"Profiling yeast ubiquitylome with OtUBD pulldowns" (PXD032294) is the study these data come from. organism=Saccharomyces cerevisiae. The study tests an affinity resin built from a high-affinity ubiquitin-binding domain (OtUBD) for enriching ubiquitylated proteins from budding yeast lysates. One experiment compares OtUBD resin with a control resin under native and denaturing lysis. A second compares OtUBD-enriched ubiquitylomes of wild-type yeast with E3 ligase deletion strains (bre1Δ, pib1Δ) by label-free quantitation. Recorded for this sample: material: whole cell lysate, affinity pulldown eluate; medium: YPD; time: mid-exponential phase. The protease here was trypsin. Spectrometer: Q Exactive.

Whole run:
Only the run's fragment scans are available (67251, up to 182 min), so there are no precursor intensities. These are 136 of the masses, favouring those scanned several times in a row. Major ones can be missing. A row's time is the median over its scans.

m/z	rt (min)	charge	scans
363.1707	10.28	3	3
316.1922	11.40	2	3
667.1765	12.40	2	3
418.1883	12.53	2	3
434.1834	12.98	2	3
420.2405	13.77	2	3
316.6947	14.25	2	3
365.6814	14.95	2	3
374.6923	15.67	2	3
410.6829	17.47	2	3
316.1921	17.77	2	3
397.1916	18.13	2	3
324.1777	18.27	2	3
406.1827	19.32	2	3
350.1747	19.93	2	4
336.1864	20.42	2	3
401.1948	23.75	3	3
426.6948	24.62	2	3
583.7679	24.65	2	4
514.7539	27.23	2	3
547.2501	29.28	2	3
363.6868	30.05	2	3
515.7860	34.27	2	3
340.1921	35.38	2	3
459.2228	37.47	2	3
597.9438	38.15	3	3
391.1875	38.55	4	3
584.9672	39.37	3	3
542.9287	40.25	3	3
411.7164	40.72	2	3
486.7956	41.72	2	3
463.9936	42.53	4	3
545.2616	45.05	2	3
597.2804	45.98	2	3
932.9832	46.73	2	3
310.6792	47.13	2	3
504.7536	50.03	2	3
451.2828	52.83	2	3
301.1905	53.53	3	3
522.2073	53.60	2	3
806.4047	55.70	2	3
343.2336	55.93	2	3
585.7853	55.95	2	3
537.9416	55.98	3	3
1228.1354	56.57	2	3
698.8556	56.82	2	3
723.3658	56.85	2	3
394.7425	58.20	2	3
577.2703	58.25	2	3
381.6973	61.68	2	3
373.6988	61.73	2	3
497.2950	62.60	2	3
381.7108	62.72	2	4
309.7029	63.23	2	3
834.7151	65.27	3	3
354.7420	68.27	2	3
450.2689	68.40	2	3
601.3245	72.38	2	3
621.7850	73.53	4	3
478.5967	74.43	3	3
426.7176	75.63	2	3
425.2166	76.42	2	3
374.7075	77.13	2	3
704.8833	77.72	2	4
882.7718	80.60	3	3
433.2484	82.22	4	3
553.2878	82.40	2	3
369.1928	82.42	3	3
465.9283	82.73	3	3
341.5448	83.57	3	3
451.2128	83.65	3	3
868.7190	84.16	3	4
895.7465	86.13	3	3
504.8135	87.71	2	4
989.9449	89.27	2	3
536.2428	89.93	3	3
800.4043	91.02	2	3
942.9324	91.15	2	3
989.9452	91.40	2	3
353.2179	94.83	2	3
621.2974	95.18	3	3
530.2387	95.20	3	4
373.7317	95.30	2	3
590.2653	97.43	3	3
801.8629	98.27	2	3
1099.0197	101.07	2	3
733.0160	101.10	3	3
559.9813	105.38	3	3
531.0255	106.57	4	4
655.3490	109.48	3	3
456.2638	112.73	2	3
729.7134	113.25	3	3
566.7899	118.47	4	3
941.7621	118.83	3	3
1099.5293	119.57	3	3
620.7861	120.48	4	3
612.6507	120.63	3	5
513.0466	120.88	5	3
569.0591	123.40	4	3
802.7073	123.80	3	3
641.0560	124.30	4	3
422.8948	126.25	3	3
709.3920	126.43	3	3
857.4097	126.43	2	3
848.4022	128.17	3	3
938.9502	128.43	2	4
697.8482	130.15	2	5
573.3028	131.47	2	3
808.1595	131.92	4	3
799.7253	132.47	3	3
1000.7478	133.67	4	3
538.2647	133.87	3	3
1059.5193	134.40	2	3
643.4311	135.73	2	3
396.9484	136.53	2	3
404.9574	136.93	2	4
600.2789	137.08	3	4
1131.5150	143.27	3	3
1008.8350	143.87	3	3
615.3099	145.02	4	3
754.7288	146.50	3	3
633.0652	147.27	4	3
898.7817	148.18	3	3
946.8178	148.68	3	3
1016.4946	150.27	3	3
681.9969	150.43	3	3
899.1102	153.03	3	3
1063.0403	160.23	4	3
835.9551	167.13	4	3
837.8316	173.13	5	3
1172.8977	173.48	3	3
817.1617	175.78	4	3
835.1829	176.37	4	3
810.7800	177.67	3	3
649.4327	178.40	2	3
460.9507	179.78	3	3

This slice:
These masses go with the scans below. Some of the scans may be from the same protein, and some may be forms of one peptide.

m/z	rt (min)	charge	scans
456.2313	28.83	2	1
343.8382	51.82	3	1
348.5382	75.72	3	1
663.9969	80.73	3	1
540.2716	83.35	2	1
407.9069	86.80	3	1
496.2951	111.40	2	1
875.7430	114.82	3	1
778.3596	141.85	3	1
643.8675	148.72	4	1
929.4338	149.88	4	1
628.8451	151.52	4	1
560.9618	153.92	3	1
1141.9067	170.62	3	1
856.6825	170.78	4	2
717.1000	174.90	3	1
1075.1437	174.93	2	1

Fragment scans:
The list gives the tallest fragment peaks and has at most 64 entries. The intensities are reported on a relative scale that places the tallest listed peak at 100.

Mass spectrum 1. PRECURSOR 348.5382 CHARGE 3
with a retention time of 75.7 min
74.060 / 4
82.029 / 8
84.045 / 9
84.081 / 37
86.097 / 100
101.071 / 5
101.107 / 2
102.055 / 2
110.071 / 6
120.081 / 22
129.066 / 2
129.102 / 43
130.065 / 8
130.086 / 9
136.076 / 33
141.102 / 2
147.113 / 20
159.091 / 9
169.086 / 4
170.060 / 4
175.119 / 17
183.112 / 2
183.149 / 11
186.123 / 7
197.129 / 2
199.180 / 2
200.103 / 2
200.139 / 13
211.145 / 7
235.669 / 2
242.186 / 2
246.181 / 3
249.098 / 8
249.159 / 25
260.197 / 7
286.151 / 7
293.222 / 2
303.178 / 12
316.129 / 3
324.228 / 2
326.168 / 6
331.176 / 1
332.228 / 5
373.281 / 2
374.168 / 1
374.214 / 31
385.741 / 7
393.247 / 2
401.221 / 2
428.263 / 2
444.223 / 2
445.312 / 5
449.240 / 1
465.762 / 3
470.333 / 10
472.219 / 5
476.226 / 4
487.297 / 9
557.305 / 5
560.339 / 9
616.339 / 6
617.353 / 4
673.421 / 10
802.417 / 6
Ranked matches: {"LKWELAQR": 0.99}
Protein: Mitochondrial import inner membrane translocase subunit TIM16 (PAM16, P42949)
Fragment annotation:
74.060 / 4 ?
82.029 / 8 ?
84.045 / 9 immonium E-18
84.081 / 37 immonium K-17
86.097 / 100 immonium L/I
101.071 / 5 immonium Q
101.107 / 2 immonium K
102.055 / 2 immonium E
110.071 / 6 ?
120.081 / 22 ?
129.066 / 2 ?
129.102 / 43 ?
130.065 / 8 ?
130.086 / 9 ?
136.076 / 33 ?
141.102 / 2 ?
147.113 / 20 ?
159.091 / 9 immonium W
169.086 / 4 ?
170.060 / 4 ?
175.119 / 17 y(1)
183.112 / 2 ?
183.149 / 11 ?
186.123 / 7 ?
197.129 / 2 ?
199.180 / 2 ?
200.103 / 2 ?
200.139 / 13 ?
211.145 / 7 ?
235.669 / 2 ?
242.186 / 2 b(2)
246.181 / 3 ?
249.098 / 8 ?
249.159 / 25 ?
260.197 / 7 ?
286.151 / 7 y(2)-17
293.222 / 2 ?
303.178 / 12 y(2)
316.129 / 3 ?
324.228 / 2 ?
326.168 / 6 ?
331.176 / 1 ?
332.228 / 5 ?
373.281 / 2 ?
374.168 / 1 ?
374.214 / 31 y(3)
385.741 / 7 ?
393.247 / 2 ?
401.221 / 2 ?
428.263 / 2 b(3)
444.223 / 2 internal KWE
445.312 / 5 ?
449.240 / 1 ?
465.762 / 3 y(7)^2+
470.333 / 10 ?
472.219 / 5 ?
476.226 / 4 ?
487.297 / 9 y(4)
557.305 / 5 b(4)
560.339 / 9 ?
616.339 / 6 y(5)
617.353 / 4 ?
673.421 / 10 ?
802.417 / 6 y(6)

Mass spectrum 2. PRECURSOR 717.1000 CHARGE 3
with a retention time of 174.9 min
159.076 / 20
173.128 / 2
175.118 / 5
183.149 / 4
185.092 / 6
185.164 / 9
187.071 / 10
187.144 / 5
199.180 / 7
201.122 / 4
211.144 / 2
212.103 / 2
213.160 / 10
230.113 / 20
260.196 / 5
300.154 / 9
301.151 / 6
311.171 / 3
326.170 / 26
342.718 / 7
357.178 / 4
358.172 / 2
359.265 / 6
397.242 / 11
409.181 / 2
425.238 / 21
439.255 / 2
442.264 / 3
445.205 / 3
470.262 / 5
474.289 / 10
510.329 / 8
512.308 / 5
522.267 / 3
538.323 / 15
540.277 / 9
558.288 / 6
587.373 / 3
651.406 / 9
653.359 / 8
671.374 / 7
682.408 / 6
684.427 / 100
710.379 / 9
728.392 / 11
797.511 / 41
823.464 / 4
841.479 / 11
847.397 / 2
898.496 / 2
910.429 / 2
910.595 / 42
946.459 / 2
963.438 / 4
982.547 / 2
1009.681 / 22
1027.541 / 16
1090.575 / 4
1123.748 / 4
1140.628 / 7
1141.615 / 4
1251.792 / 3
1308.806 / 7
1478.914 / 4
Ranked matches: {"SAAAGSLIGIGEIVLLPLDVLK": 0.99}
Protein: Mitochondrial GTP/GDP carrier protein 1 (GGC1, P38988)
Fragment annotation:
159.076 / 20 b(2)
173.128 / 2 internal SL-28
175.118 / 5 ?
183.149 / 4 internal LP-28
185.092 / 6 ?
185.164 / 9 internal IV-28
187.071 / 10 internal GE
187.144 / 5 ?
199.180 / 7 ?
201.122 / 4 internal SL
211.144 / 2 internal LP
212.103 / 2 b(3)-18
213.160 / 10 internal IV
230.113 / 20 b(3)
260.196 / 5 y(2)
300.154 / 9 internal IGE
301.151 / 6 b(4)
311.171 / 3 ?
326.170 / 26 internal PLD
342.718 / 7 y(6)^2+
357.178 / 4 internal GIGE
358.172 / 2 b(5)
359.265 / 6 y(3)
397.242 / 11 ?
409.181 / 2 ?
425.238 / 21 internal PLDV
439.255 / 2 internal LPLD
442.264 / 3 ?
445.205 / 3 b(6)
470.262 / 5 ?
474.289 / 10 y(4)
510.329 / 8 ?
512.308 / 5 ?
522.267 / 3 ?
538.323 / 15 internal PLDVL
540.277 / 9 b(7)-18
558.288 / 6 b(7)
587.373 / 3 y(5)
651.406 / 9 ?
653.359 / 8 b(8)-18
671.374 / 7 b(8)
682.408 / 6 ?
684.427 / 100 y(6)
710.379 / 9 b(9)-18
728.392 / 11 b(9)
797.511 / 41 y(7)
823.464 / 4 b(10)-18
841.479 / 11 b(10)
847.397 / 2 ?
898.496 / 2 b(11)
910.429 / 2 ?
910.595 / 42 y(8)
946.459 / 2 ?
963.438 / 4 ?
982.547 / 2 ?
1009.681 / 22 ?
1027.541 / 16 b(12)
1090.575 / 4 ?
1123.748 / 4 ?
1140.628 / 7 b(13)
1141.615 / 4 ?
1251.792 / 3 y(11)
1308.806 / 7 y(12)
1478.914 / 4 y(14)

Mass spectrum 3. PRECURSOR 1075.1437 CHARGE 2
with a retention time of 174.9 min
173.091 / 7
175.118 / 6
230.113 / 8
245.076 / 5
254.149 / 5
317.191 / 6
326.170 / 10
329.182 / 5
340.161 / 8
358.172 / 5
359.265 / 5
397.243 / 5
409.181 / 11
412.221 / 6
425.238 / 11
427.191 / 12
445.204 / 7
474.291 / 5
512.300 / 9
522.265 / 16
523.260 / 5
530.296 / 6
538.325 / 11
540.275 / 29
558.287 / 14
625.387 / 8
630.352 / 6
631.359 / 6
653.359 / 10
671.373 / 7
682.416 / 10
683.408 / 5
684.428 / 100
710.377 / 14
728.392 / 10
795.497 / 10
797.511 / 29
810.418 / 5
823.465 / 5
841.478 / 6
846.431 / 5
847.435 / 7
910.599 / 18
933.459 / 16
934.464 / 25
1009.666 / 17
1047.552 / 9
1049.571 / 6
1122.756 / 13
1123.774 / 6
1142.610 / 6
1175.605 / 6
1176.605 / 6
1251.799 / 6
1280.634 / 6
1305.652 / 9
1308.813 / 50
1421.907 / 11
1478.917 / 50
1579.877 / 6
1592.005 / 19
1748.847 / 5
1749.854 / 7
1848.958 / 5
Same neutral mass as scan 2, at another charge and at about the same time. Shared peaks include that scan's y(3), y(4), y(6), y(7), y(8), y(11), y(12) and y(14).
Ranked matches: {"SAAAGSLIGIGEIVLLPLDVLK": 0.99}
Protein: Mitochondrial GTP/GDP carrier protein 1 (GGC1, P38988)
Fragment annotation:
173.091 / 7 ?
175.118 / 6 ?
230.113 / 8 b(3)
245.076 / 5 ?
254.149 / 5 ?
317.191 / 6 ?
326.170 / 10 internal PLD
329.182 / 5 internal AGSL
340.161 / 8 b(5)-18
358.172 / 5 b(5)
359.265 / 5 y(3)
397.243 / 5 ?
409.181 / 11 ?
412.221 / 6 ?
425.238 / 11 internal PLDV
427.191 / 12 b(6)-18
445.204 / 7 b(6)
474.291 / 5 y(4)
512.300 / 9 ?
522.265 / 16 ?
523.260 / 5 ?
530.296 / 6 a(7)
538.325 / 11 internal PLDVL
540.275 / 29 b(7)-18
558.287 / 14 b(7)
625.387 / 8 ?
630.352 / 6 ?
631.359 / 6 ?
653.359 / 10 b(8)-18
671.373 / 7 b(8)
682.416 / 10 ?
683.408 / 5 ?
684.428 / 100 y(6)
710.377 / 14 b(9)-18
728.392 / 10 b(9)
795.497 / 10 ?
797.511 / 29 y(7)
810.418 / 5 ?
823.465 / 5 b(10)-18
841.478 / 6 b(10)
846.431 / 5 ?
847.435 / 7 ?
910.599 / 18 y(8)
933.459 / 16 ?
934.464 / 25 ?
1009.666 / 17 y(9)
1047.552 / 9 ?
1049.571 / 6 ?
1122.756 / 13 y(10)
1123.774 / 6 ?
1142.610 / 6 ?
1175.605 / 6 ?
1176.605 / 6 ?
1251.799 / 6 y(11)
1280.634 / 6 ?
1305.652 / 9 ?
1308.813 / 50 y(12)
1421.907 / 11 y(13)
1478.917 / 50 y(14)
1579.877 / 6 ?
1592.005 / 19 y(15)
1748.847 / 5 ?
1749.854 / 7 ?
1848.958 / 5 ?

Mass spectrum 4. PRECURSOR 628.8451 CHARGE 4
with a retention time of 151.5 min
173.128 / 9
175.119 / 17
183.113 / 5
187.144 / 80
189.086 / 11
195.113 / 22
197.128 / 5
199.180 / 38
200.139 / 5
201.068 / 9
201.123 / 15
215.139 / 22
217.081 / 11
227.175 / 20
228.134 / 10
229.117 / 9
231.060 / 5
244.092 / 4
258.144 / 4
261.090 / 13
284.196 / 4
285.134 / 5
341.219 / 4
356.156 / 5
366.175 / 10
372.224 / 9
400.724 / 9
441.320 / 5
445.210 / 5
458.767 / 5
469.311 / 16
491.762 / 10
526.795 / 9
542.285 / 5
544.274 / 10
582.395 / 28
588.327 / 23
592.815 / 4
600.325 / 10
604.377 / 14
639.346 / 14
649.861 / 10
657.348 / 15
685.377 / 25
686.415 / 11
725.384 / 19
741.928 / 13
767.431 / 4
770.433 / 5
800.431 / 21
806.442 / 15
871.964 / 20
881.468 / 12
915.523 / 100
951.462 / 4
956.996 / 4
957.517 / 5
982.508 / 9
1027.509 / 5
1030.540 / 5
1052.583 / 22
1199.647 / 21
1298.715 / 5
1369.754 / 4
Ranked matches: {"LLGSASAGIMEIAVFHPVDTISKR": 0.99}
Protein: Mitochondrial GTP/GDP carrier protein 1 (GGC1, P38988)
Fragment annotation:
173.128 / 9 internal IS-28
175.119 / 17 y(1)
183.113 / 5 internal IS-18
187.144 / 80 internal TI-28
189.086 / 11 internal DT-28
195.113 / 22 ?
197.128 / 5 internal PV
199.180 / 38 a(2)
200.139 / 5 ?
201.068 / 9 ?
201.123 / 15 internal IS
215.139 / 22 internal TI
217.081 / 11 internal DT
227.175 / 20 b(2)
228.134 / 10 ?
229.117 / 9 ?
231.060 / 5 ?
244.092 / 4 ?
258.144 / 4 internal LGS
261.090 / 13 internal ME
284.196 / 4 b(3)
285.134 / 5 internal FH
341.219 / 4 ?
356.156 / 5 ?
366.175 / 10 ?
372.224 / 9 ?
400.724 / 9 ?
441.320 / 5 ?
445.210 / 5 internal MEIA
458.767 / 5 ?
469.311 / 16 ?
491.762 / 10 ?
526.795 / 9 y(9)^2+
542.285 / 5 ?
544.274 / 10 ?
582.395 / 28 ?
588.327 / 23 ?
592.815 / 4 ?
600.325 / 10 b(7)
604.377 / 14 y(5)
639.346 / 14 b(8)-18
649.861 / 10 y(11)^2+
657.348 / 15 b(8)
685.377 / 25 y(12)^2+
686.415 / 11 ?
725.384 / 19 ?
741.928 / 13 y(13)^2+
767.431 / 4 ?
770.433 / 5 b(9)
800.431 / 21 y(23)^3+
806.442 / 15 y(14)^2+
871.964 / 20 y(15)^2+
881.468 / 12 ?
915.523 / 100 y(8)
951.462 / 4 ?
956.996 / 4 ?
957.517 / 5 ?
982.508 / 9 ?
1027.509 / 5 ?
1030.540 / 5 ?
1052.583 / 22 y(9)
1199.647 / 21 y(10)
1298.715 / 5 y(11)
1369.754 / 4 y(12)

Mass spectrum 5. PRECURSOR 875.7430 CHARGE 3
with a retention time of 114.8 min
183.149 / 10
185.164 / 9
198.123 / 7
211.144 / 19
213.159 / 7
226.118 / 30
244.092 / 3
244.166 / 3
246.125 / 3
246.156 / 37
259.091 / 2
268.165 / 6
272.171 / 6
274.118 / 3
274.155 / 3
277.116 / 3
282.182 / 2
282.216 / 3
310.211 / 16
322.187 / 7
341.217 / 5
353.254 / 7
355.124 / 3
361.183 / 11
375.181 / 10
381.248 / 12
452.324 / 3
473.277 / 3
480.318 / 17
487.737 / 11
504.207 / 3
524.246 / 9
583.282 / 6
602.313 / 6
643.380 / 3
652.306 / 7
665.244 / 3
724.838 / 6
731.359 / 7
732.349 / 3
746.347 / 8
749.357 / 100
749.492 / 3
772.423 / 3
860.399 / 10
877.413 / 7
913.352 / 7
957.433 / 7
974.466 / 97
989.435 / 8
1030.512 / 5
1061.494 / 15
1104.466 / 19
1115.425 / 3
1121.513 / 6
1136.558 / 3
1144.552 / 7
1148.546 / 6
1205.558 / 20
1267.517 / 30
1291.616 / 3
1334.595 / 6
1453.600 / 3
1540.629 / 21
Ranked matches: {"VAPLVYEEENFEGSSPQPQYDAR": 0.99}
Protein: [PSI+] induction protein 2 (PIN2, Q12057)
Fragment annotation:
183.149 / 10 internal PL-28
185.164 / 9 internal LV-28
198.123 / 7 internal PQ-28
211.144 / 19 internal PL
213.159 / 7 internal LV
226.118 / 30 internal PQ
244.092 / 3 internal EN
244.166 / 3 ?
246.125 / 3 ?
246.156 / 37 y(2)
259.091 / 2 internal EE
268.165 / 6 b(3)
272.171 / 6 ?
274.118 / 3 ?
274.155 / 3 ?
277.116 / 3 internal FE
282.182 / 2 internal APL
282.216 / 3 ?
310.211 / 16 internal PLV
322.187 / 7 ?
341.217 / 5 ?
353.254 / 7 a(4)
355.124 / 3 ?
361.183 / 11 y(3)
375.181 / 10 y(6)^2+
381.248 / 12 b(4)
452.324 / 3 a(5)
473.277 / 3 internal PLVY
480.318 / 17 b(5)
487.737 / 11 y(8)^2+
504.207 / 3 internal PQYD
524.246 / 9 y(4)
583.282 / 6 ?
602.313 / 6 internal PLVYE
643.380 / 3 b(6)
652.306 / 7 y(5)
665.244 / 3 ?
724.838 / 6 ?
731.359 / 7 internal PLVYEE
732.349 / 3 ?
746.347 / 8 ?
749.357 / 100 y(6)
749.492 / 3 ?
772.423 / 3 b(7)
860.399 / 10 ?
877.413 / 7 y(7)
913.352 / 7 ?
957.433 / 7 y(8)-17
974.466 / 97 y(8)
989.435 / 8 ?
1030.512 / 5 b(9)
1061.494 / 15 y(9)
1104.466 / 19 ?
1115.425 / 3 ?
1121.513 / 6 ?
1136.558 / 3 ?
1144.552 / 7 b(10)
1148.546 / 6 ?
1205.558 / 20 y(11)
1267.517 / 30 ?
1291.616 / 3 b(11)
1334.595 / 6 y(12)
1453.600 / 3 ?
1540.629 / 21 ?

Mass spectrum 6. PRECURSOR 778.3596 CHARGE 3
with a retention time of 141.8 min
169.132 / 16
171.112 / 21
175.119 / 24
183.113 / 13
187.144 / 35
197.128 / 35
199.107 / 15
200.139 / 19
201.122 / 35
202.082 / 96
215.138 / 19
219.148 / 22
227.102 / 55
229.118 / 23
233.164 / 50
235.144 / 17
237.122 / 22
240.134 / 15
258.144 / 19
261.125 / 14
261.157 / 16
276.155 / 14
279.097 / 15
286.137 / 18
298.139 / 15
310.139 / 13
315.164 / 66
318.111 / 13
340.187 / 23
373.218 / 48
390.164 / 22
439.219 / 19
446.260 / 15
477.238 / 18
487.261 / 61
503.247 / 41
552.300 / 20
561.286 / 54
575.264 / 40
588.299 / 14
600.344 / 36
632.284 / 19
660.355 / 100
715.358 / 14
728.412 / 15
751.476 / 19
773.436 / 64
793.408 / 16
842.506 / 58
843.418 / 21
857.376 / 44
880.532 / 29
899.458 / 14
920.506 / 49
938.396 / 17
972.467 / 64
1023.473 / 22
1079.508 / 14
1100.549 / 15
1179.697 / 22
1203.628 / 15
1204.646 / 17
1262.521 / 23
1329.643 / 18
Ranked matches: {"IC[Methylthio]NHPFVFEEVEDQINPTR": 0.99}
Protein: Transcription regulatory protein SNF2 (SNF2, P22082)
Fragment annotation:
169.132 / 16 ?
171.112 / 21 ?
175.119 / 24 y(1)
183.113 / 13 ?
187.144 / 35 ?
197.128 / 35 ?
199.107 / 15 ?
200.139 / 19 ?
201.122 / 35 ?
202.082 / 96 ?
215.138 / 19 ?
219.148 / 22 ?
227.102 / 55 ?
229.118 / 23 ?
233.164 / 50 ?
235.144 / 17 ?
237.122 / 22 ?
240.134 / 15 ?
258.144 / 19 ?
261.125 / 14 ?
261.157 / 16 ?
276.155 / 14 ?
279.097 / 15 ?
286.137 / 18 ?
298.139 / 15 ?
310.139 / 13 ?
315.164 / 66 ?
318.111 / 13 ?
340.187 / 23 ?
373.218 / 48 y(3)
390.164 / 22 ?
439.219 / 19 ?
446.260 / 15 ?
477.238 / 18 ?
487.261 / 61 y(4)
503.247 / 41 ?
552.300 / 20 ?
561.286 / 54 ?
575.264 / 40 ?
588.299 / 14 ?
600.344 / 36 y(5)
632.284 / 19 ?
660.355 / 100 ?
715.358 / 14 ?
728.412 / 15 y(6)
751.476 / 19 ?
773.436 / 64 ?
793.408 / 16 ?
842.506 / 58 ?
843.418 / 21 y(7)
857.376 / 44 b(7)
880.532 / 29 ?
899.458 / 14 ?
920.506 / 49 ?
938.396 / 17 ?
972.467 / 64 y(8)
1023.473 / 22 ?
1079.508 / 14 ?
1100.549 / 15 ?
1179.697 / 22 ?
1203.628 / 15 ?
1204.646 / 17 ?
1262.521 / 23 b(10)
1329.643 / 18 y(11)

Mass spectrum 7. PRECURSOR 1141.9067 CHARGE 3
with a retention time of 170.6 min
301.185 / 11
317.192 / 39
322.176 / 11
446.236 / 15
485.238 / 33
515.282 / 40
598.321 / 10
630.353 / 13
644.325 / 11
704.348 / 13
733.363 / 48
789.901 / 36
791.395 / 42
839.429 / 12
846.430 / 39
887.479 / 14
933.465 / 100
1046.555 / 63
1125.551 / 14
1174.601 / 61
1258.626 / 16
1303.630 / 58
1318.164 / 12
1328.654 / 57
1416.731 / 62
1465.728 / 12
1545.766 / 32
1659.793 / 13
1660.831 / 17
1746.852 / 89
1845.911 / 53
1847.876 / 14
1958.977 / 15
Ranked matches: unidentified

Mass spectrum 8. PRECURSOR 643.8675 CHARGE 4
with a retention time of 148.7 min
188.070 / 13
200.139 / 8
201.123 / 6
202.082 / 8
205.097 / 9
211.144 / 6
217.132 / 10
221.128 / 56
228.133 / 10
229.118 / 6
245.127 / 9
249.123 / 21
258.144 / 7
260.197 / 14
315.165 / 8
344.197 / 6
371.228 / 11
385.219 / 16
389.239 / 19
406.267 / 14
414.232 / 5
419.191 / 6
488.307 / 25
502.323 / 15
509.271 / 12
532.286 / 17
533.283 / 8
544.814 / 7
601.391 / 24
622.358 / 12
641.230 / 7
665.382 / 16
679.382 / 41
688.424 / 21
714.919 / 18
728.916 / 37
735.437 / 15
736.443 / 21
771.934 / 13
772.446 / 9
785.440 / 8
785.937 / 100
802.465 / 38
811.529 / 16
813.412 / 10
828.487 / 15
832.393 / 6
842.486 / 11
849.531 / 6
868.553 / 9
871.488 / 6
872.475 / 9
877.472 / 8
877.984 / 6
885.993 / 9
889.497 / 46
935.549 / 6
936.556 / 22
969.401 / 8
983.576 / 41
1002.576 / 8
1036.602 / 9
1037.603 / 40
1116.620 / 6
Ranked matches: {"RLDFLLSSRPTAVNLSNSLVEIK": 0.99}
Protein: Methylthioribose-1-phosphate isomerase (MRI1, Q06489)
Fragment annotation:
188.070 / 13 ?
200.139 / 8 internal NL-28
201.123 / 6 internal LS
202.082 / 8 internal SN
205.097 / 9 ?
211.144 / 6 ?
217.132 / 10 ?
221.128 / 56 ?
228.133 / 10 internal NL
229.118 / 6 internal LD
245.127 / 9 ?
249.123 / 21 ?
258.144 / 7 ?
260.197 / 14 y(2)
315.165 / 8 internal NLS
344.197 / 6 ?
371.228 / 11 y(3)-18
385.219 / 16 b(3)
389.239 / 19 y(3)
406.267 / 14 ?
414.232 / 5 internal VNLS
419.191 / 6 ?
488.307 / 25 y(4)
502.323 / 15 ?
509.271 / 12 ?
532.286 / 17 b(4)
533.283 / 8 ?
544.814 / 7 b(9)^2+
601.391 / 24 y(5)
622.358 / 12 ?
641.230 / 7 ?
665.382 / 16 ?
679.382 / 41 b(12)^2+
688.424 / 21 y(6)
714.919 / 18 ?
728.916 / 37 b(13)^2+
735.437 / 15 ?
736.443 / 21 ?
771.934 / 13 ?
772.446 / 9 ?
785.440 / 8 y(7)-17
785.937 / 100 b(14)^2+
802.465 / 38 y(7)
811.529 / 16 ?
813.412 / 10 ?
828.487 / 15 ?
832.393 / 6 ?
842.486 / 11 b(15)^2+
849.531 / 6 ?
868.553 / 9 ?
871.488 / 6 y(8)-18
872.475 / 9 y(8)-17
877.472 / 8 ?
877.984 / 6 ?
885.993 / 9 b(16)^2+
889.497 / 46 y(8)
935.549 / 6 ?
936.556 / 22 ?
969.401 / 8 ?
983.576 / 41 ?
1002.576 / 8 y(9)
1036.602 / 9 ?
1037.603 / 40 ?
1116.620 / 6 y(10)

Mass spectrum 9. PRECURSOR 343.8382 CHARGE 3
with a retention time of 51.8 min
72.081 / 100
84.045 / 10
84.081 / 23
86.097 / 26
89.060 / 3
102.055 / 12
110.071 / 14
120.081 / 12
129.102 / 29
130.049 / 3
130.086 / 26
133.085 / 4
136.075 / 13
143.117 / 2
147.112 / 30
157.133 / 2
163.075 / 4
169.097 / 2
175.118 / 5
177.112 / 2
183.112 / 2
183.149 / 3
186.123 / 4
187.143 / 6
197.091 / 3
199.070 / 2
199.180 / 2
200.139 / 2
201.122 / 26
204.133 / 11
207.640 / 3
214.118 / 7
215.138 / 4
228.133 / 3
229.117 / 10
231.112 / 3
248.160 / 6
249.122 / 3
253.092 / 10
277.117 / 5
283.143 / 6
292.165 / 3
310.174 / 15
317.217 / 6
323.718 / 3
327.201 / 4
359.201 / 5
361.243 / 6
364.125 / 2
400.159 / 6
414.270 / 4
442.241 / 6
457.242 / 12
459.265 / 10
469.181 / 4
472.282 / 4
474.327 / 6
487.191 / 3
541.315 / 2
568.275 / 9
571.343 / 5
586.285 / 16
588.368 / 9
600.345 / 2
Ranked matches: {"DHFSEPLGK": 0.99}
Protein: Mitochondrial GTP/GDP carrier protein 1 (GGC1, P38988)
Fragment annotation:
72.081 / 100 ?
84.045 / 10 immonium E-18
84.081 / 23 immonium K-17
86.097 / 26 immonium L/I
89.060 / 3 ?
102.055 / 12 immonium E
110.071 / 14 immonium H
120.081 / 12 immonium F
129.102 / 29 y(1)-18
130.049 / 3 ?
130.086 / 26 y(1)-17
133.085 / 4 ?
136.075 / 13 ?
143.117 / 2 ?
147.112 / 30 y(1)
157.133 / 2 ?
163.075 / 4 ?
169.097 / 2 ?
175.118 / 5 ?
177.112 / 2 ?
183.112 / 2 ?
183.149 / 3 ?
186.123 / 4 y(2)-18
187.143 / 6 ?
197.091 / 3 ?
199.070 / 2 ?
199.180 / 2 ?
200.139 / 2 ?
201.122 / 26 ?
204.133 / 11 y(2)
207.640 / 3 y(4)^2+
214.118 / 7 ?
215.138 / 4 ?
228.133 / 3 ?
229.117 / 10 ?
231.112 / 3 ?
248.160 / 6 ?
249.122 / 3 ?
253.092 / 10 b(2)
277.117 / 5 ?
283.143 / 6 ?
292.165 / 3 ?
310.174 / 15 ?
317.217 / 6 y(3)
323.718 / 3 ?
327.201 / 4 ?
359.201 / 5 ?
361.243 / 6 ?
364.125 / 2 ?
400.159 / 6 b(3)
414.270 / 4 y(4)
442.241 / 6 ?
457.242 / 12 ?
459.265 / 10 ?
469.181 / 4 b(4)-18
472.282 / 4 ?
474.327 / 6 ?
487.191 / 3 b(4)
541.315 / 2 ?
568.275 / 9 ?
571.343 / 5 ?
586.285 / 16 ?
588.368 / 9 ?
600.345 / 2 ?

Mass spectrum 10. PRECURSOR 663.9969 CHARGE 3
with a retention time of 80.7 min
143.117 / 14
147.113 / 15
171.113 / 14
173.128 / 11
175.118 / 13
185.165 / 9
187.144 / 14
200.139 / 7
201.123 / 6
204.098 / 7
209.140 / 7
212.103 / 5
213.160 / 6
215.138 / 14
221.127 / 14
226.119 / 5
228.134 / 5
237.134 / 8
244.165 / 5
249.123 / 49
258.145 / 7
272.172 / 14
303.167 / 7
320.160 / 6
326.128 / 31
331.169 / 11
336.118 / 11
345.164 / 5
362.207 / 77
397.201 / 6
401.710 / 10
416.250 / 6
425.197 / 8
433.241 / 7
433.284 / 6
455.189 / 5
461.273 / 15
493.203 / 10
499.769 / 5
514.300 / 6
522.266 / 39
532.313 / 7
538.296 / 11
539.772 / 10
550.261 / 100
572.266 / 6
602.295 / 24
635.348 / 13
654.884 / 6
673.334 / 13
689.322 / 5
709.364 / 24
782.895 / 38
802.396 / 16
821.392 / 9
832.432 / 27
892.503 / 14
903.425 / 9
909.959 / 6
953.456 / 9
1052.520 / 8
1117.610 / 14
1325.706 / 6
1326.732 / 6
Ranked matches: {"MGHVFPLETRPYNQGSR as its M+1 isotope": 0.90}
Protein: Methylthioribose-1-phosphate isomerase (MRI1, Q06489)
Fragment annotation:
143.117 / 14 ?
147.113 / 15 ?
171.113 / 14 ?
173.128 / 11 ?
175.118 / 13 y(1)
185.165 / 9 ?
187.144 / 14 ?
200.139 / 7 ?
201.123 / 6 ?
204.098 / 7 b(4)-18^2+
209.140 / 7 ?
212.103 / 5 ?
213.160 / 6 ?
215.138 / 14 ?
221.127 / 14 ?
226.119 / 5 ?
228.134 / 5 ?
237.134 / 8 ?
244.165 / 5 ?
249.123 / 49 ?
258.145 / 7 ?
272.172 / 14 ?
303.167 / 7 ?
320.160 / 6 ?
326.128 / 31 b(3)
331.169 / 11 ?
336.118 / 11 ?
345.164 / 5 ?
362.207 / 77 ?
397.201 / 6 a(4)
401.710 / 10 ?
416.250 / 6 ?
425.197 / 8 b(4)
433.241 / 7 ?
433.284 / 6 ?
455.189 / 5 ?
461.273 / 15 ?
493.203 / 10 ?
499.769 / 5 ?
514.300 / 6 ?
522.266 / 39 ?
532.313 / 7 ?
538.296 / 11 ?
539.772 / 10 y(9)^2+
550.261 / 100 ?
572.266 / 6 b(5)
602.295 / 24 ?
635.348 / 13 ?
654.884 / 6 ?
673.334 / 13 ?
689.322 / 5 ?
709.364 / 24 y(12)^2+
782.895 / 38 y(13)^2+
802.396 / 16 ?
821.392 / 9 y(7)
832.432 / 27 y(14)^2+
892.503 / 14 ?
903.425 / 9 ?
909.959 / 6 ?
953.456 / 9 ?
1052.520 / 8 ?
1117.610 / 14 ?
1325.706 / 6 ?
1326.732 / 6 ?

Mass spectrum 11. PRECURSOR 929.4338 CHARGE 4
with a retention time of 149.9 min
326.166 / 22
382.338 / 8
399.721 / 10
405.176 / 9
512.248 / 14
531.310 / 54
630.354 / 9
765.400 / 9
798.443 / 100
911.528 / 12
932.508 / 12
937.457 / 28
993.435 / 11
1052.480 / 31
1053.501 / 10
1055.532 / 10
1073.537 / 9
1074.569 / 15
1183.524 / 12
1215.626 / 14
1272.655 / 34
Ranked matches: unknown

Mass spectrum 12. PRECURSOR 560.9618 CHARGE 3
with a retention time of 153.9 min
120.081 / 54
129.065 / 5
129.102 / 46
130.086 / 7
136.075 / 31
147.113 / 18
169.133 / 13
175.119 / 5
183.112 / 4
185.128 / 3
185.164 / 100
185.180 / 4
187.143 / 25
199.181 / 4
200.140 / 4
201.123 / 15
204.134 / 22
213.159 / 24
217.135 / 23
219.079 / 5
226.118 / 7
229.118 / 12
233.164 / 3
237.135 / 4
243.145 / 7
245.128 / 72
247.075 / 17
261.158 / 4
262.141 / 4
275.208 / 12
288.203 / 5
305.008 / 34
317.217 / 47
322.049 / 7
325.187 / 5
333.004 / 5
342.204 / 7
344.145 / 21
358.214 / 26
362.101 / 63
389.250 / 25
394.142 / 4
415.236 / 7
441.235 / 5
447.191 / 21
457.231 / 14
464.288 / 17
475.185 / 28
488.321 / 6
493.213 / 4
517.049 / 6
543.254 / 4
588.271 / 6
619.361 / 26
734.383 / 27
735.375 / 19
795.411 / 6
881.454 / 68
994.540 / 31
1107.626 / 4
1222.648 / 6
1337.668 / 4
Ranked matches: {"VIMDDLLFDMVNKK": 0.99}
Protein: Translation machinery-associated protein 64 (TMA64, Q04600)
Fragment annotation:
120.081 / 54 immonium F
129.065 / 5 ?
129.102 / 46 y(1)-18
130.086 / 7 y(1)-17
136.075 / 31 ?
147.113 / 18 y(1)
169.133 / 13 ?
175.119 / 5 ?
183.112 / 4 ?
185.128 / 3 ?
185.164 / 100 a(2)
185.180 / 4 ?
187.143 / 25 ?
199.181 / 4 ?
200.140 / 4 ?
201.123 / 15 ?
204.134 / 22 ?
213.159 / 24 b(2)
217.135 / 23 ?
219.079 / 5 ?
226.118 / 7 ?
229.118 / 12 ?
233.164 / 3 ?
237.135 / 4 ?
243.145 / 7 ?
245.128 / 72 ?
247.075 / 17 ?
261.158 / 4 ?
262.141 / 4 ?
275.208 / 12 y(2)
288.203 / 5 ?
305.008 / 34 ?
317.217 / 47 ?
322.049 / 7 ?
325.187 / 5 ?
333.004 / 5 ?
342.204 / 7 internal DLL
344.145 / 21 internal DDL
358.214 / 26 ?
362.101 / 63 internal MDD
389.250 / 25 y(3)
394.142 / 4 internal FDM
415.236 / 7 ?
441.235 / 5 y(7)^2+
447.191 / 21 ?
457.231 / 14 internal DDLL
464.288 / 17 ?
475.185 / 28 internal IMDD
488.321 / 6 y(4)
493.213 / 4 internal FDMV
517.049 / 6 ?
543.254 / 4 ?
588.271 / 6 ?
619.361 / 26 y(5)
734.383 / 27 y(6)
735.375 / 19 ?
795.411 / 6 ?
881.454 / 68 y(7)
994.540 / 31 y(8)
1107.626 / 4 y(9)
1222.648 / 6 y(10)
1337.668 / 4 y(11)

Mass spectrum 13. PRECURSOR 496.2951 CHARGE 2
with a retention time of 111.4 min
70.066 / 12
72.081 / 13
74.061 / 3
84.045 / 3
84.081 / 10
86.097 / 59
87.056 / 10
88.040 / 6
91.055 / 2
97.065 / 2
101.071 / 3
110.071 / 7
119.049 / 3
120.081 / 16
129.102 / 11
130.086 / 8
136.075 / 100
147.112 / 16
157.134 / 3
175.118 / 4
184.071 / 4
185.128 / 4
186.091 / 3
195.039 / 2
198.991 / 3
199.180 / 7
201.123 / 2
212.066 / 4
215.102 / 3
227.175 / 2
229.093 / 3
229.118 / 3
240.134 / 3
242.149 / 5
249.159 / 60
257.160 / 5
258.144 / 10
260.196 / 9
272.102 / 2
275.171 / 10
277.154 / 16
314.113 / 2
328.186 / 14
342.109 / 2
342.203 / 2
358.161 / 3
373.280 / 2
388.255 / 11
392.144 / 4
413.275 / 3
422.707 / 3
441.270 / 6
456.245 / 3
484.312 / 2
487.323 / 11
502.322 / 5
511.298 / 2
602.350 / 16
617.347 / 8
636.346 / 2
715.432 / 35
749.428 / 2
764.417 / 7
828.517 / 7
Ranked matches: {"YLIDVLQK": 0.99}
Protein: Methylthioribose-1-phosphate isomerase (MRI1, Q06489)
Fragment annotation:
70.066 / 12 ?
72.081 / 13 immonium V
74.061 / 3 ?
84.045 / 3 immonium Q-17
84.081 / 10 immonium K-17
86.097 / 59 immonium L/I
87.056 / 10 ?
88.040 / 6 immonium D
91.055 / 2 ?
97.065 / 2 ?
101.071 / 3 immonium Q
110.071 / 7 ?
119.049 / 3 ?
120.081 / 16 ?
129.102 / 11 y(1)-18
130.086 / 8 y(1)-17
136.075 / 100 immonium Y
147.112 / 16 y(1)
157.134 / 3 ?
175.118 / 4 ?
184.071 / 4 ?
185.128 / 4 ?
186.091 / 3 ?
195.039 / 2 ?
198.991 / 3 ?
199.180 / 7 internal LI-28
201.123 / 2 internal ID-28
212.066 / 4 ?
215.102 / 3 internal DV
227.175 / 2 internal LI
229.093 / 3 ?
229.118 / 3 internal ID
240.134 / 3 ?
242.149 / 5 internal LQ
249.159 / 60 a(2)
257.160 / 5 y(2)-18
258.144 / 10 y(2)-17
260.196 / 9 ?
272.102 / 2 ?
275.171 / 10 y(2)
277.154 / 16 b(2)
314.113 / 2 ?
328.186 / 14 internal IDV
342.109 / 2 ?
342.203 / 2 internal LID
358.161 / 3 ?
373.280 / 2 ?
388.255 / 11 y(3)
392.144 / 4 ?
413.275 / 3 ?
422.707 / 3 ?
441.270 / 6 internal LIDV
456.245 / 3 internal DVLQ
484.312 / 2 ?
487.323 / 11 y(4)
502.322 / 5 ?
511.298 / 2 ?
602.350 / 16 y(5)
617.347 / 8 ?
636.346 / 2 ?
715.432 / 35 y(6)
749.428 / 2 ?
764.417 / 7 ?
828.517 / 7 y(7)

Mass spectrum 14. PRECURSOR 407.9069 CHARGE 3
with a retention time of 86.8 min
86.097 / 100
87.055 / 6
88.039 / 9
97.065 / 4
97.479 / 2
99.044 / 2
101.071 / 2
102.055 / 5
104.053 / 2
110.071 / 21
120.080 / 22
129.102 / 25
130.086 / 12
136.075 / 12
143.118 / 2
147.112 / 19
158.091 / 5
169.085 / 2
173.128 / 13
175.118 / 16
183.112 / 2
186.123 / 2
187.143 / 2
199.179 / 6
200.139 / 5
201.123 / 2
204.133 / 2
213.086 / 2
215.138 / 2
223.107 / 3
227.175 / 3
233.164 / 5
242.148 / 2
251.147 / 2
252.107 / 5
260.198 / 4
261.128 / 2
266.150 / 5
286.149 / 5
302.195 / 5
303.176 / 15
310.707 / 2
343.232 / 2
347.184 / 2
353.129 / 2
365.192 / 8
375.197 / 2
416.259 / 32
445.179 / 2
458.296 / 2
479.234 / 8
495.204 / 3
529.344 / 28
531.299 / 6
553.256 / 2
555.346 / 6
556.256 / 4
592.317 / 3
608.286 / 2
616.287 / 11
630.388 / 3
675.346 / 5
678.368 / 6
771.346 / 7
Ranked matches: {"NLHNLTLLQR": 0.99}
Protein: Transcription initiation factor TFIID subunit 8 (TAF8, Q03750)
Fragment annotation:
86.097 / 100 immonium L/I
87.055 / 6 a(1)
88.039 / 9 ?
97.065 / 4 ?
97.479 / 2 ?
99.044 / 2 ?
101.071 / 2 immonium Q
102.055 / 5 ?
104.053 / 2 ?
110.071 / 21 immonium H
120.080 / 22 ?
129.102 / 25 ?
130.086 / 12 ?
136.075 / 12 ?
143.118 / 2 ?
147.112 / 19 ?
158.091 / 5 y(1)-17
169.085 / 2 ?
173.128 / 13 ?
175.118 / 16 y(1)
183.112 / 2 ?
186.123 / 2 ?
187.143 / 2 internal LT-28
199.179 / 6 internal LL-28
200.139 / 5 a(2)
201.123 / 2 ?
204.133 / 2 ?
213.086 / 2 ?
215.138 / 2 internal LT
223.107 / 3 ?
227.175 / 3 internal LL
233.164 / 5 ?
242.148 / 2 internal LQ
251.147 / 2 internal LH
252.107 / 5 internal HN
260.198 / 4 ?
261.128 / 2 ?
266.150 / 5 ?
286.149 / 5 y(2)-17
302.195 / 5 ?
303.176 / 15 y(2)
310.707 / 2 ?
343.232 / 2 ?
347.184 / 2 b(6)^2+
353.129 / 2 ?
365.192 / 8 b(3)
375.197 / 2 ?
416.259 / 32 y(3)
445.179 / 2 ?
458.296 / 2 ?
479.234 / 8 b(4)
495.204 / 3 ?
529.344 / 28 y(4)
531.299 / 6 ?
553.256 / 2 ?
555.346 / 6 ?
556.256 / 4 ?
592.317 / 3 b(5)
608.286 / 2 ?
616.287 / 11 ?
630.388 / 3 y(5)
675.346 / 5 ?
678.368 / 6 ?
771.346 / 7 ?
Probable second peptide in the scan: IPDKYLAAC[Methylthio]GK, charge 3, m/z 408.87; its peaks: y(1) 147.112, y(2) 204.133, y(3) 353.129, y(5) 495.204, y(6) 608.286, y(7) 771.346

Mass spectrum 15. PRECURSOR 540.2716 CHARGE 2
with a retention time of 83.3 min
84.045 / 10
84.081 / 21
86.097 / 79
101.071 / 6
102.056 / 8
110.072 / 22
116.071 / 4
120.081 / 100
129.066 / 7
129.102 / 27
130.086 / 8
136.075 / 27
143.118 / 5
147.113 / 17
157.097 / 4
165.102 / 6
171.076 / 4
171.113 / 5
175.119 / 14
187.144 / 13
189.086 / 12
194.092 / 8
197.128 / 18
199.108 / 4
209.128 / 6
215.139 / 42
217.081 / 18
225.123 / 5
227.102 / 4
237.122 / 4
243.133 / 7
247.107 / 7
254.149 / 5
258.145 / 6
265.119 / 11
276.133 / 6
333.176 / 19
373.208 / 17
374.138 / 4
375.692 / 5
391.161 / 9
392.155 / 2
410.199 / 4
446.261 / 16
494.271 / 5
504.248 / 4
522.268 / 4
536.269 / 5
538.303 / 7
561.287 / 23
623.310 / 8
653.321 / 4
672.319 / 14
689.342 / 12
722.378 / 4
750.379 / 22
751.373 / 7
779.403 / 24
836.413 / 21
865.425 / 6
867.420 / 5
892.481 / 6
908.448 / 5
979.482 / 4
Ranked matches: {"SELPDIYSR": 0.90}
Protein: Transcription regulatory protein SNF2 (SNF2, P22082)
Fragment annotation:
84.045 / 10 immonium E-18
84.081 / 21 ?
86.097 / 79 immonium L/I
101.071 / 6 ?
102.056 / 8 immonium E
110.072 / 22 ?
116.071 / 4 ?
120.081 / 100 ?
129.066 / 7 ?
129.102 / 27 ?
130.086 / 8 ?
136.075 / 27 immonium Y
143.118 / 5 ?
147.113 / 17 ?
157.097 / 4 ?
165.102 / 6 ?
171.076 / 4 ?
171.113 / 5 ?
175.119 / 14 y(1)
187.144 / 13 ?
189.086 / 12 a(2)
194.092 / 8 ?
197.128 / 18 ?
199.108 / 4 ?
209.128 / 6 ?
215.139 / 42 ?
217.081 / 18 b(2)
225.123 / 5 ?
227.102 / 4 ?
237.122 / 4 ?
243.133 / 7 ?
247.107 / 7 ?
254.149 / 5 ?
258.145 / 6 ?
265.119 / 11 ?
276.133 / 6 ?
333.176 / 19 ?
373.208 / 17 ?
374.138 / 4 ?
375.692 / 5 y(6)^2+
391.161 / 9 ?
392.155 / 2 ?
410.199 / 4 ?
446.261 / 16 ?
494.271 / 5 ?
504.248 / 4 ?
522.268 / 4 ?
536.269 / 5 ?
538.303 / 7 y(4)
561.287 / 23 ?
623.310 / 8 ?
653.321 / 4 y(5)
672.319 / 14 ?
689.342 / 12 ?
722.378 / 4 ?
750.379 / 22 y(6)
751.373 / 7 ?
779.403 / 24 ?
836.413 / 21 ?
865.425 / 6 ?
867.420 / 5 ?
892.481 / 6 ?
908.448 / 5 ?
979.482 / 4 ?
Probable second peptide in the scan: EIFQDIGEK, charge 2, m/z 539.77; its peaks: y(1) 147.113, b(2) 243.133, y(3) 333.176, y(4) 446.261, y(5) 561.287, y(6) 689.342, y(7) 836.413

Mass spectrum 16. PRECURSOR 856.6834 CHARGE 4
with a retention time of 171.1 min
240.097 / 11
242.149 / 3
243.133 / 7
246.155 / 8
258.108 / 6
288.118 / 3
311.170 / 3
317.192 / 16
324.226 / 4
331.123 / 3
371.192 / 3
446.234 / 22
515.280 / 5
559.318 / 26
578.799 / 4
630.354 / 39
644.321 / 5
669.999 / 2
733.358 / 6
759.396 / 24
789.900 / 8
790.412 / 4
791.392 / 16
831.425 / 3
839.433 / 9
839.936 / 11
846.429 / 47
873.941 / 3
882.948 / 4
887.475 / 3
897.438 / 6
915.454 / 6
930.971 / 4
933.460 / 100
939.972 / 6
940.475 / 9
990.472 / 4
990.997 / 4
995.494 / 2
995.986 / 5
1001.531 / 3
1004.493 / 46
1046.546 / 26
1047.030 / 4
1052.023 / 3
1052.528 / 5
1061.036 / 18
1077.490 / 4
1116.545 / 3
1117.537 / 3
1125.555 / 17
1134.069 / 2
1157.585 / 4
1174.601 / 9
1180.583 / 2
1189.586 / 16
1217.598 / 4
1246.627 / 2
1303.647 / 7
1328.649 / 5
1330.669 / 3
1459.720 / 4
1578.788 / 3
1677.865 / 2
Ranked matches: {"DYQIKGLQWM[Oxidation]VSLFNNHLNGILADEMGLGK as its M+3 isotope": 0.40, "something unlisted": 0.60}
Protein: Transcription regulatory protein SNF2 (SNF2, P22082), if the peptide is right
Fragment annotation:
240.097 / 11 ?
242.149 / 3 ?
243.133 / 7 ?
246.155 / 8 ?
258.108 / 6 ?
288.118 / 3 ?
311.170 / 3 ?
317.192 / 16 ?
324.226 / 4 ?
331.123 / 3 ?
371.192 / 3 ?
446.234 / 22 ?
515.280 / 5 ?
559.318 / 26 ?
578.799 / 4 ?
630.354 / 39 ?
644.321 / 5 ?
669.999 / 2 ?
733.358 / 6 b(12)^2+
759.396 / 24 ?
789.900 / 8 b(13)^2+
790.412 / 4 ?
791.392 / 16 y(15)^2+
831.425 / 3 ?
839.433 / 9 y(16)-18^2+
839.936 / 11 y(16)-18^2+ M+1
846.429 / 47 ?
873.941 / 3 ?
882.948 / 4 ?
887.475 / 3 ?
897.438 / 6 ?
915.454 / 6 y(9)-18
930.971 / 4 ?
933.460 / 100 y(9)
939.972 / 6 ?
940.475 / 9 ?
990.472 / 4 ?
990.997 / 4 ?
995.494 / 2 ?
995.986 / 5 ?
1001.531 / 3 ?
1004.493 / 46 ?
1046.546 / 26 y(10)
1047.030 / 4 ?
1052.023 / 3 ?
1052.528 / 5 ?
1061.036 / 18 ?
1077.490 / 4 ?
1116.545 / 3 ?
1117.537 / 3 ?
1125.555 / 17 ?
1134.069 / 2 ?
1157.585 / 4 ?
1174.601 / 9 ?
1180.583 / 2 ?
1189.586 / 16 ?
1217.598 / 4 y(12)
1246.627 / 2 ?
1303.647 / 7 ?
1328.649 / 5 ?
1330.669 / 3 y(13)
1459.720 / 4 ?
1578.788 / 3 b(13)
1677.865 / 2 y(16)-18

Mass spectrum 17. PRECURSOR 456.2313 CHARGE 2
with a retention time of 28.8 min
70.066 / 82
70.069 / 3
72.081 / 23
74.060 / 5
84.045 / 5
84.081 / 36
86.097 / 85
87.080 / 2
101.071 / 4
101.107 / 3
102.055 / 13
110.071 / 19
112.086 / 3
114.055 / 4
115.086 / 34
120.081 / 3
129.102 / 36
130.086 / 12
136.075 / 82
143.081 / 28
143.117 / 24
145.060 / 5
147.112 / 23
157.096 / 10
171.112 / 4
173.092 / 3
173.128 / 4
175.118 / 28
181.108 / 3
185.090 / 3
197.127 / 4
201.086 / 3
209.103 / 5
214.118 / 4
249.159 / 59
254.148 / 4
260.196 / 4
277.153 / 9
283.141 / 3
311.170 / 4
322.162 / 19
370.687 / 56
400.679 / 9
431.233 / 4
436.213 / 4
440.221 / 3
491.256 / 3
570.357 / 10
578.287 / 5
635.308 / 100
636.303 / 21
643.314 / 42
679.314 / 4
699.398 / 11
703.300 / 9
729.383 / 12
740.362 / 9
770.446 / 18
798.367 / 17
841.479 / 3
Ranked matches: {"LYGSSQTR": 0.99}
Protein: IME2-dependent-signaling protein (IDS2, P46958)
Fragment annotation:
70.066 / 82 ?
70.069 / 3 ?
72.081 / 23 ?
74.060 / 5 immonium T
84.045 / 5 immonium Q-17
84.081 / 36 ?
86.097 / 85 immonium L/I
87.080 / 2 ?
101.071 / 4 immonium Q
101.107 / 3 ?
102.055 / 13 ?
110.071 / 19 ?
112.086 / 3 immonium R-17
114.055 / 4 ?
115.086 / 34 ?
120.081 / 3 ?
129.102 / 36 ?
130.086 / 12 ?
136.075 / 82 immonium Y
143.081 / 28 ?
143.117 / 24 ?
145.060 / 5 ?
147.112 / 23 ?
157.096 / 10 ?
171.112 / 4 ?
173.092 / 3 ?
173.128 / 4 ?
175.118 / 28 y(1)
181.108 / 3 ?
185.090 / 3 ?
197.127 / 4 ?
201.086 / 3 ?
209.103 / 5 ?
214.118 / 4 ?
249.159 / 59 a(2)
254.148 / 4 ?
260.196 / 4 ?
277.153 / 9 b(2)
283.141 / 3 ?
311.170 / 4 ?
322.162 / 19 ?
370.687 / 56 ?
400.679 / 9 ?
431.233 / 4 ?
436.213 / 4 ?
440.221 / 3 ?
491.256 / 3 y(4)
570.357 / 10 ?
578.287 / 5 y(5)
635.308 / 100 y(6)
636.303 / 21 ?
643.314 / 42 ?
679.314 / 4 ?
699.398 / 11 ?
703.300 / 9 ?
729.383 / 12 ?
740.362 / 9 ?
770.446 / 18 ?
798.367 / 17 y(7)
841.479 / 3 ?

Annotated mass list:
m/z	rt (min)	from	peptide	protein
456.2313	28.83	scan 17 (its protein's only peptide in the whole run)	LYGSSQTR	IDS2 (rests on one peptide)
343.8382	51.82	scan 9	DHFSEPLGK	GGC1
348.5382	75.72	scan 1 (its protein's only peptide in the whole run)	LKWELAQR	PAM16 (rests on one peptide)
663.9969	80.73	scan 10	MGHVFPLETRPYNQGSR as its M+1 isotope	MRI1
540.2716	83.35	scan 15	SELPDIYSR	SNF2
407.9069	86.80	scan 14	NLHNLTLLQR	TAF8
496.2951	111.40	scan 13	YLIDVLQK	MRI1
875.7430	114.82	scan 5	VAPLVYEEENFEGSSPQPQYDAR	PIN2
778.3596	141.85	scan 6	IC[Methylthio]NHPFVFEEVEDQINPTR	SNF2
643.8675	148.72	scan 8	RLDFLLSSRPTAVNLSNSLVEIK	MRI1
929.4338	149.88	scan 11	unknown	-
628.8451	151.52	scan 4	LLGSASAGIMEIAVFHPVDTISKR	GGC1
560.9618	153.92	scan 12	VIMDDLLFDMVNKK	TMA64
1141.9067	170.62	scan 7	unknown	-
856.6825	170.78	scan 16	DYQIKGLQWM[Oxidation]VSLFNNHLNGILADEMGLGK as its M+3 isotope (only a guess)	SNF2, if the peptide is right
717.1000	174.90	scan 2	SAAAGSLIGIGEIVLLPLDVLK	GGC1
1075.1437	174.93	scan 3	SAAAGSLIGIGEIVLLPLDVLK	GGC1

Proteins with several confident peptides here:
- Scans 2, 3, 4 and 9: 3 peptides of Mitochondrial GTP/GDP carrier protein 1 (GGC1, P38988). These scans cover residues 14-37, 58-66 and 122-143 of its 300 residues.
- Scans 6 and 15: 2 peptides of Transcription regulatory protein SNF2 (SNF2, P22082). These scans cover residues 1058-1076 and 1321-1329 of its 1703 residues. Scan 16 may belong here too.
- Scans 8, 10 and 13: 3 peptides of Methylthioribose-1-phosphate isomerase (MRI1, Q06489). These scans cover residues 98-120, 161-168 and 224-240 of its 411 residues.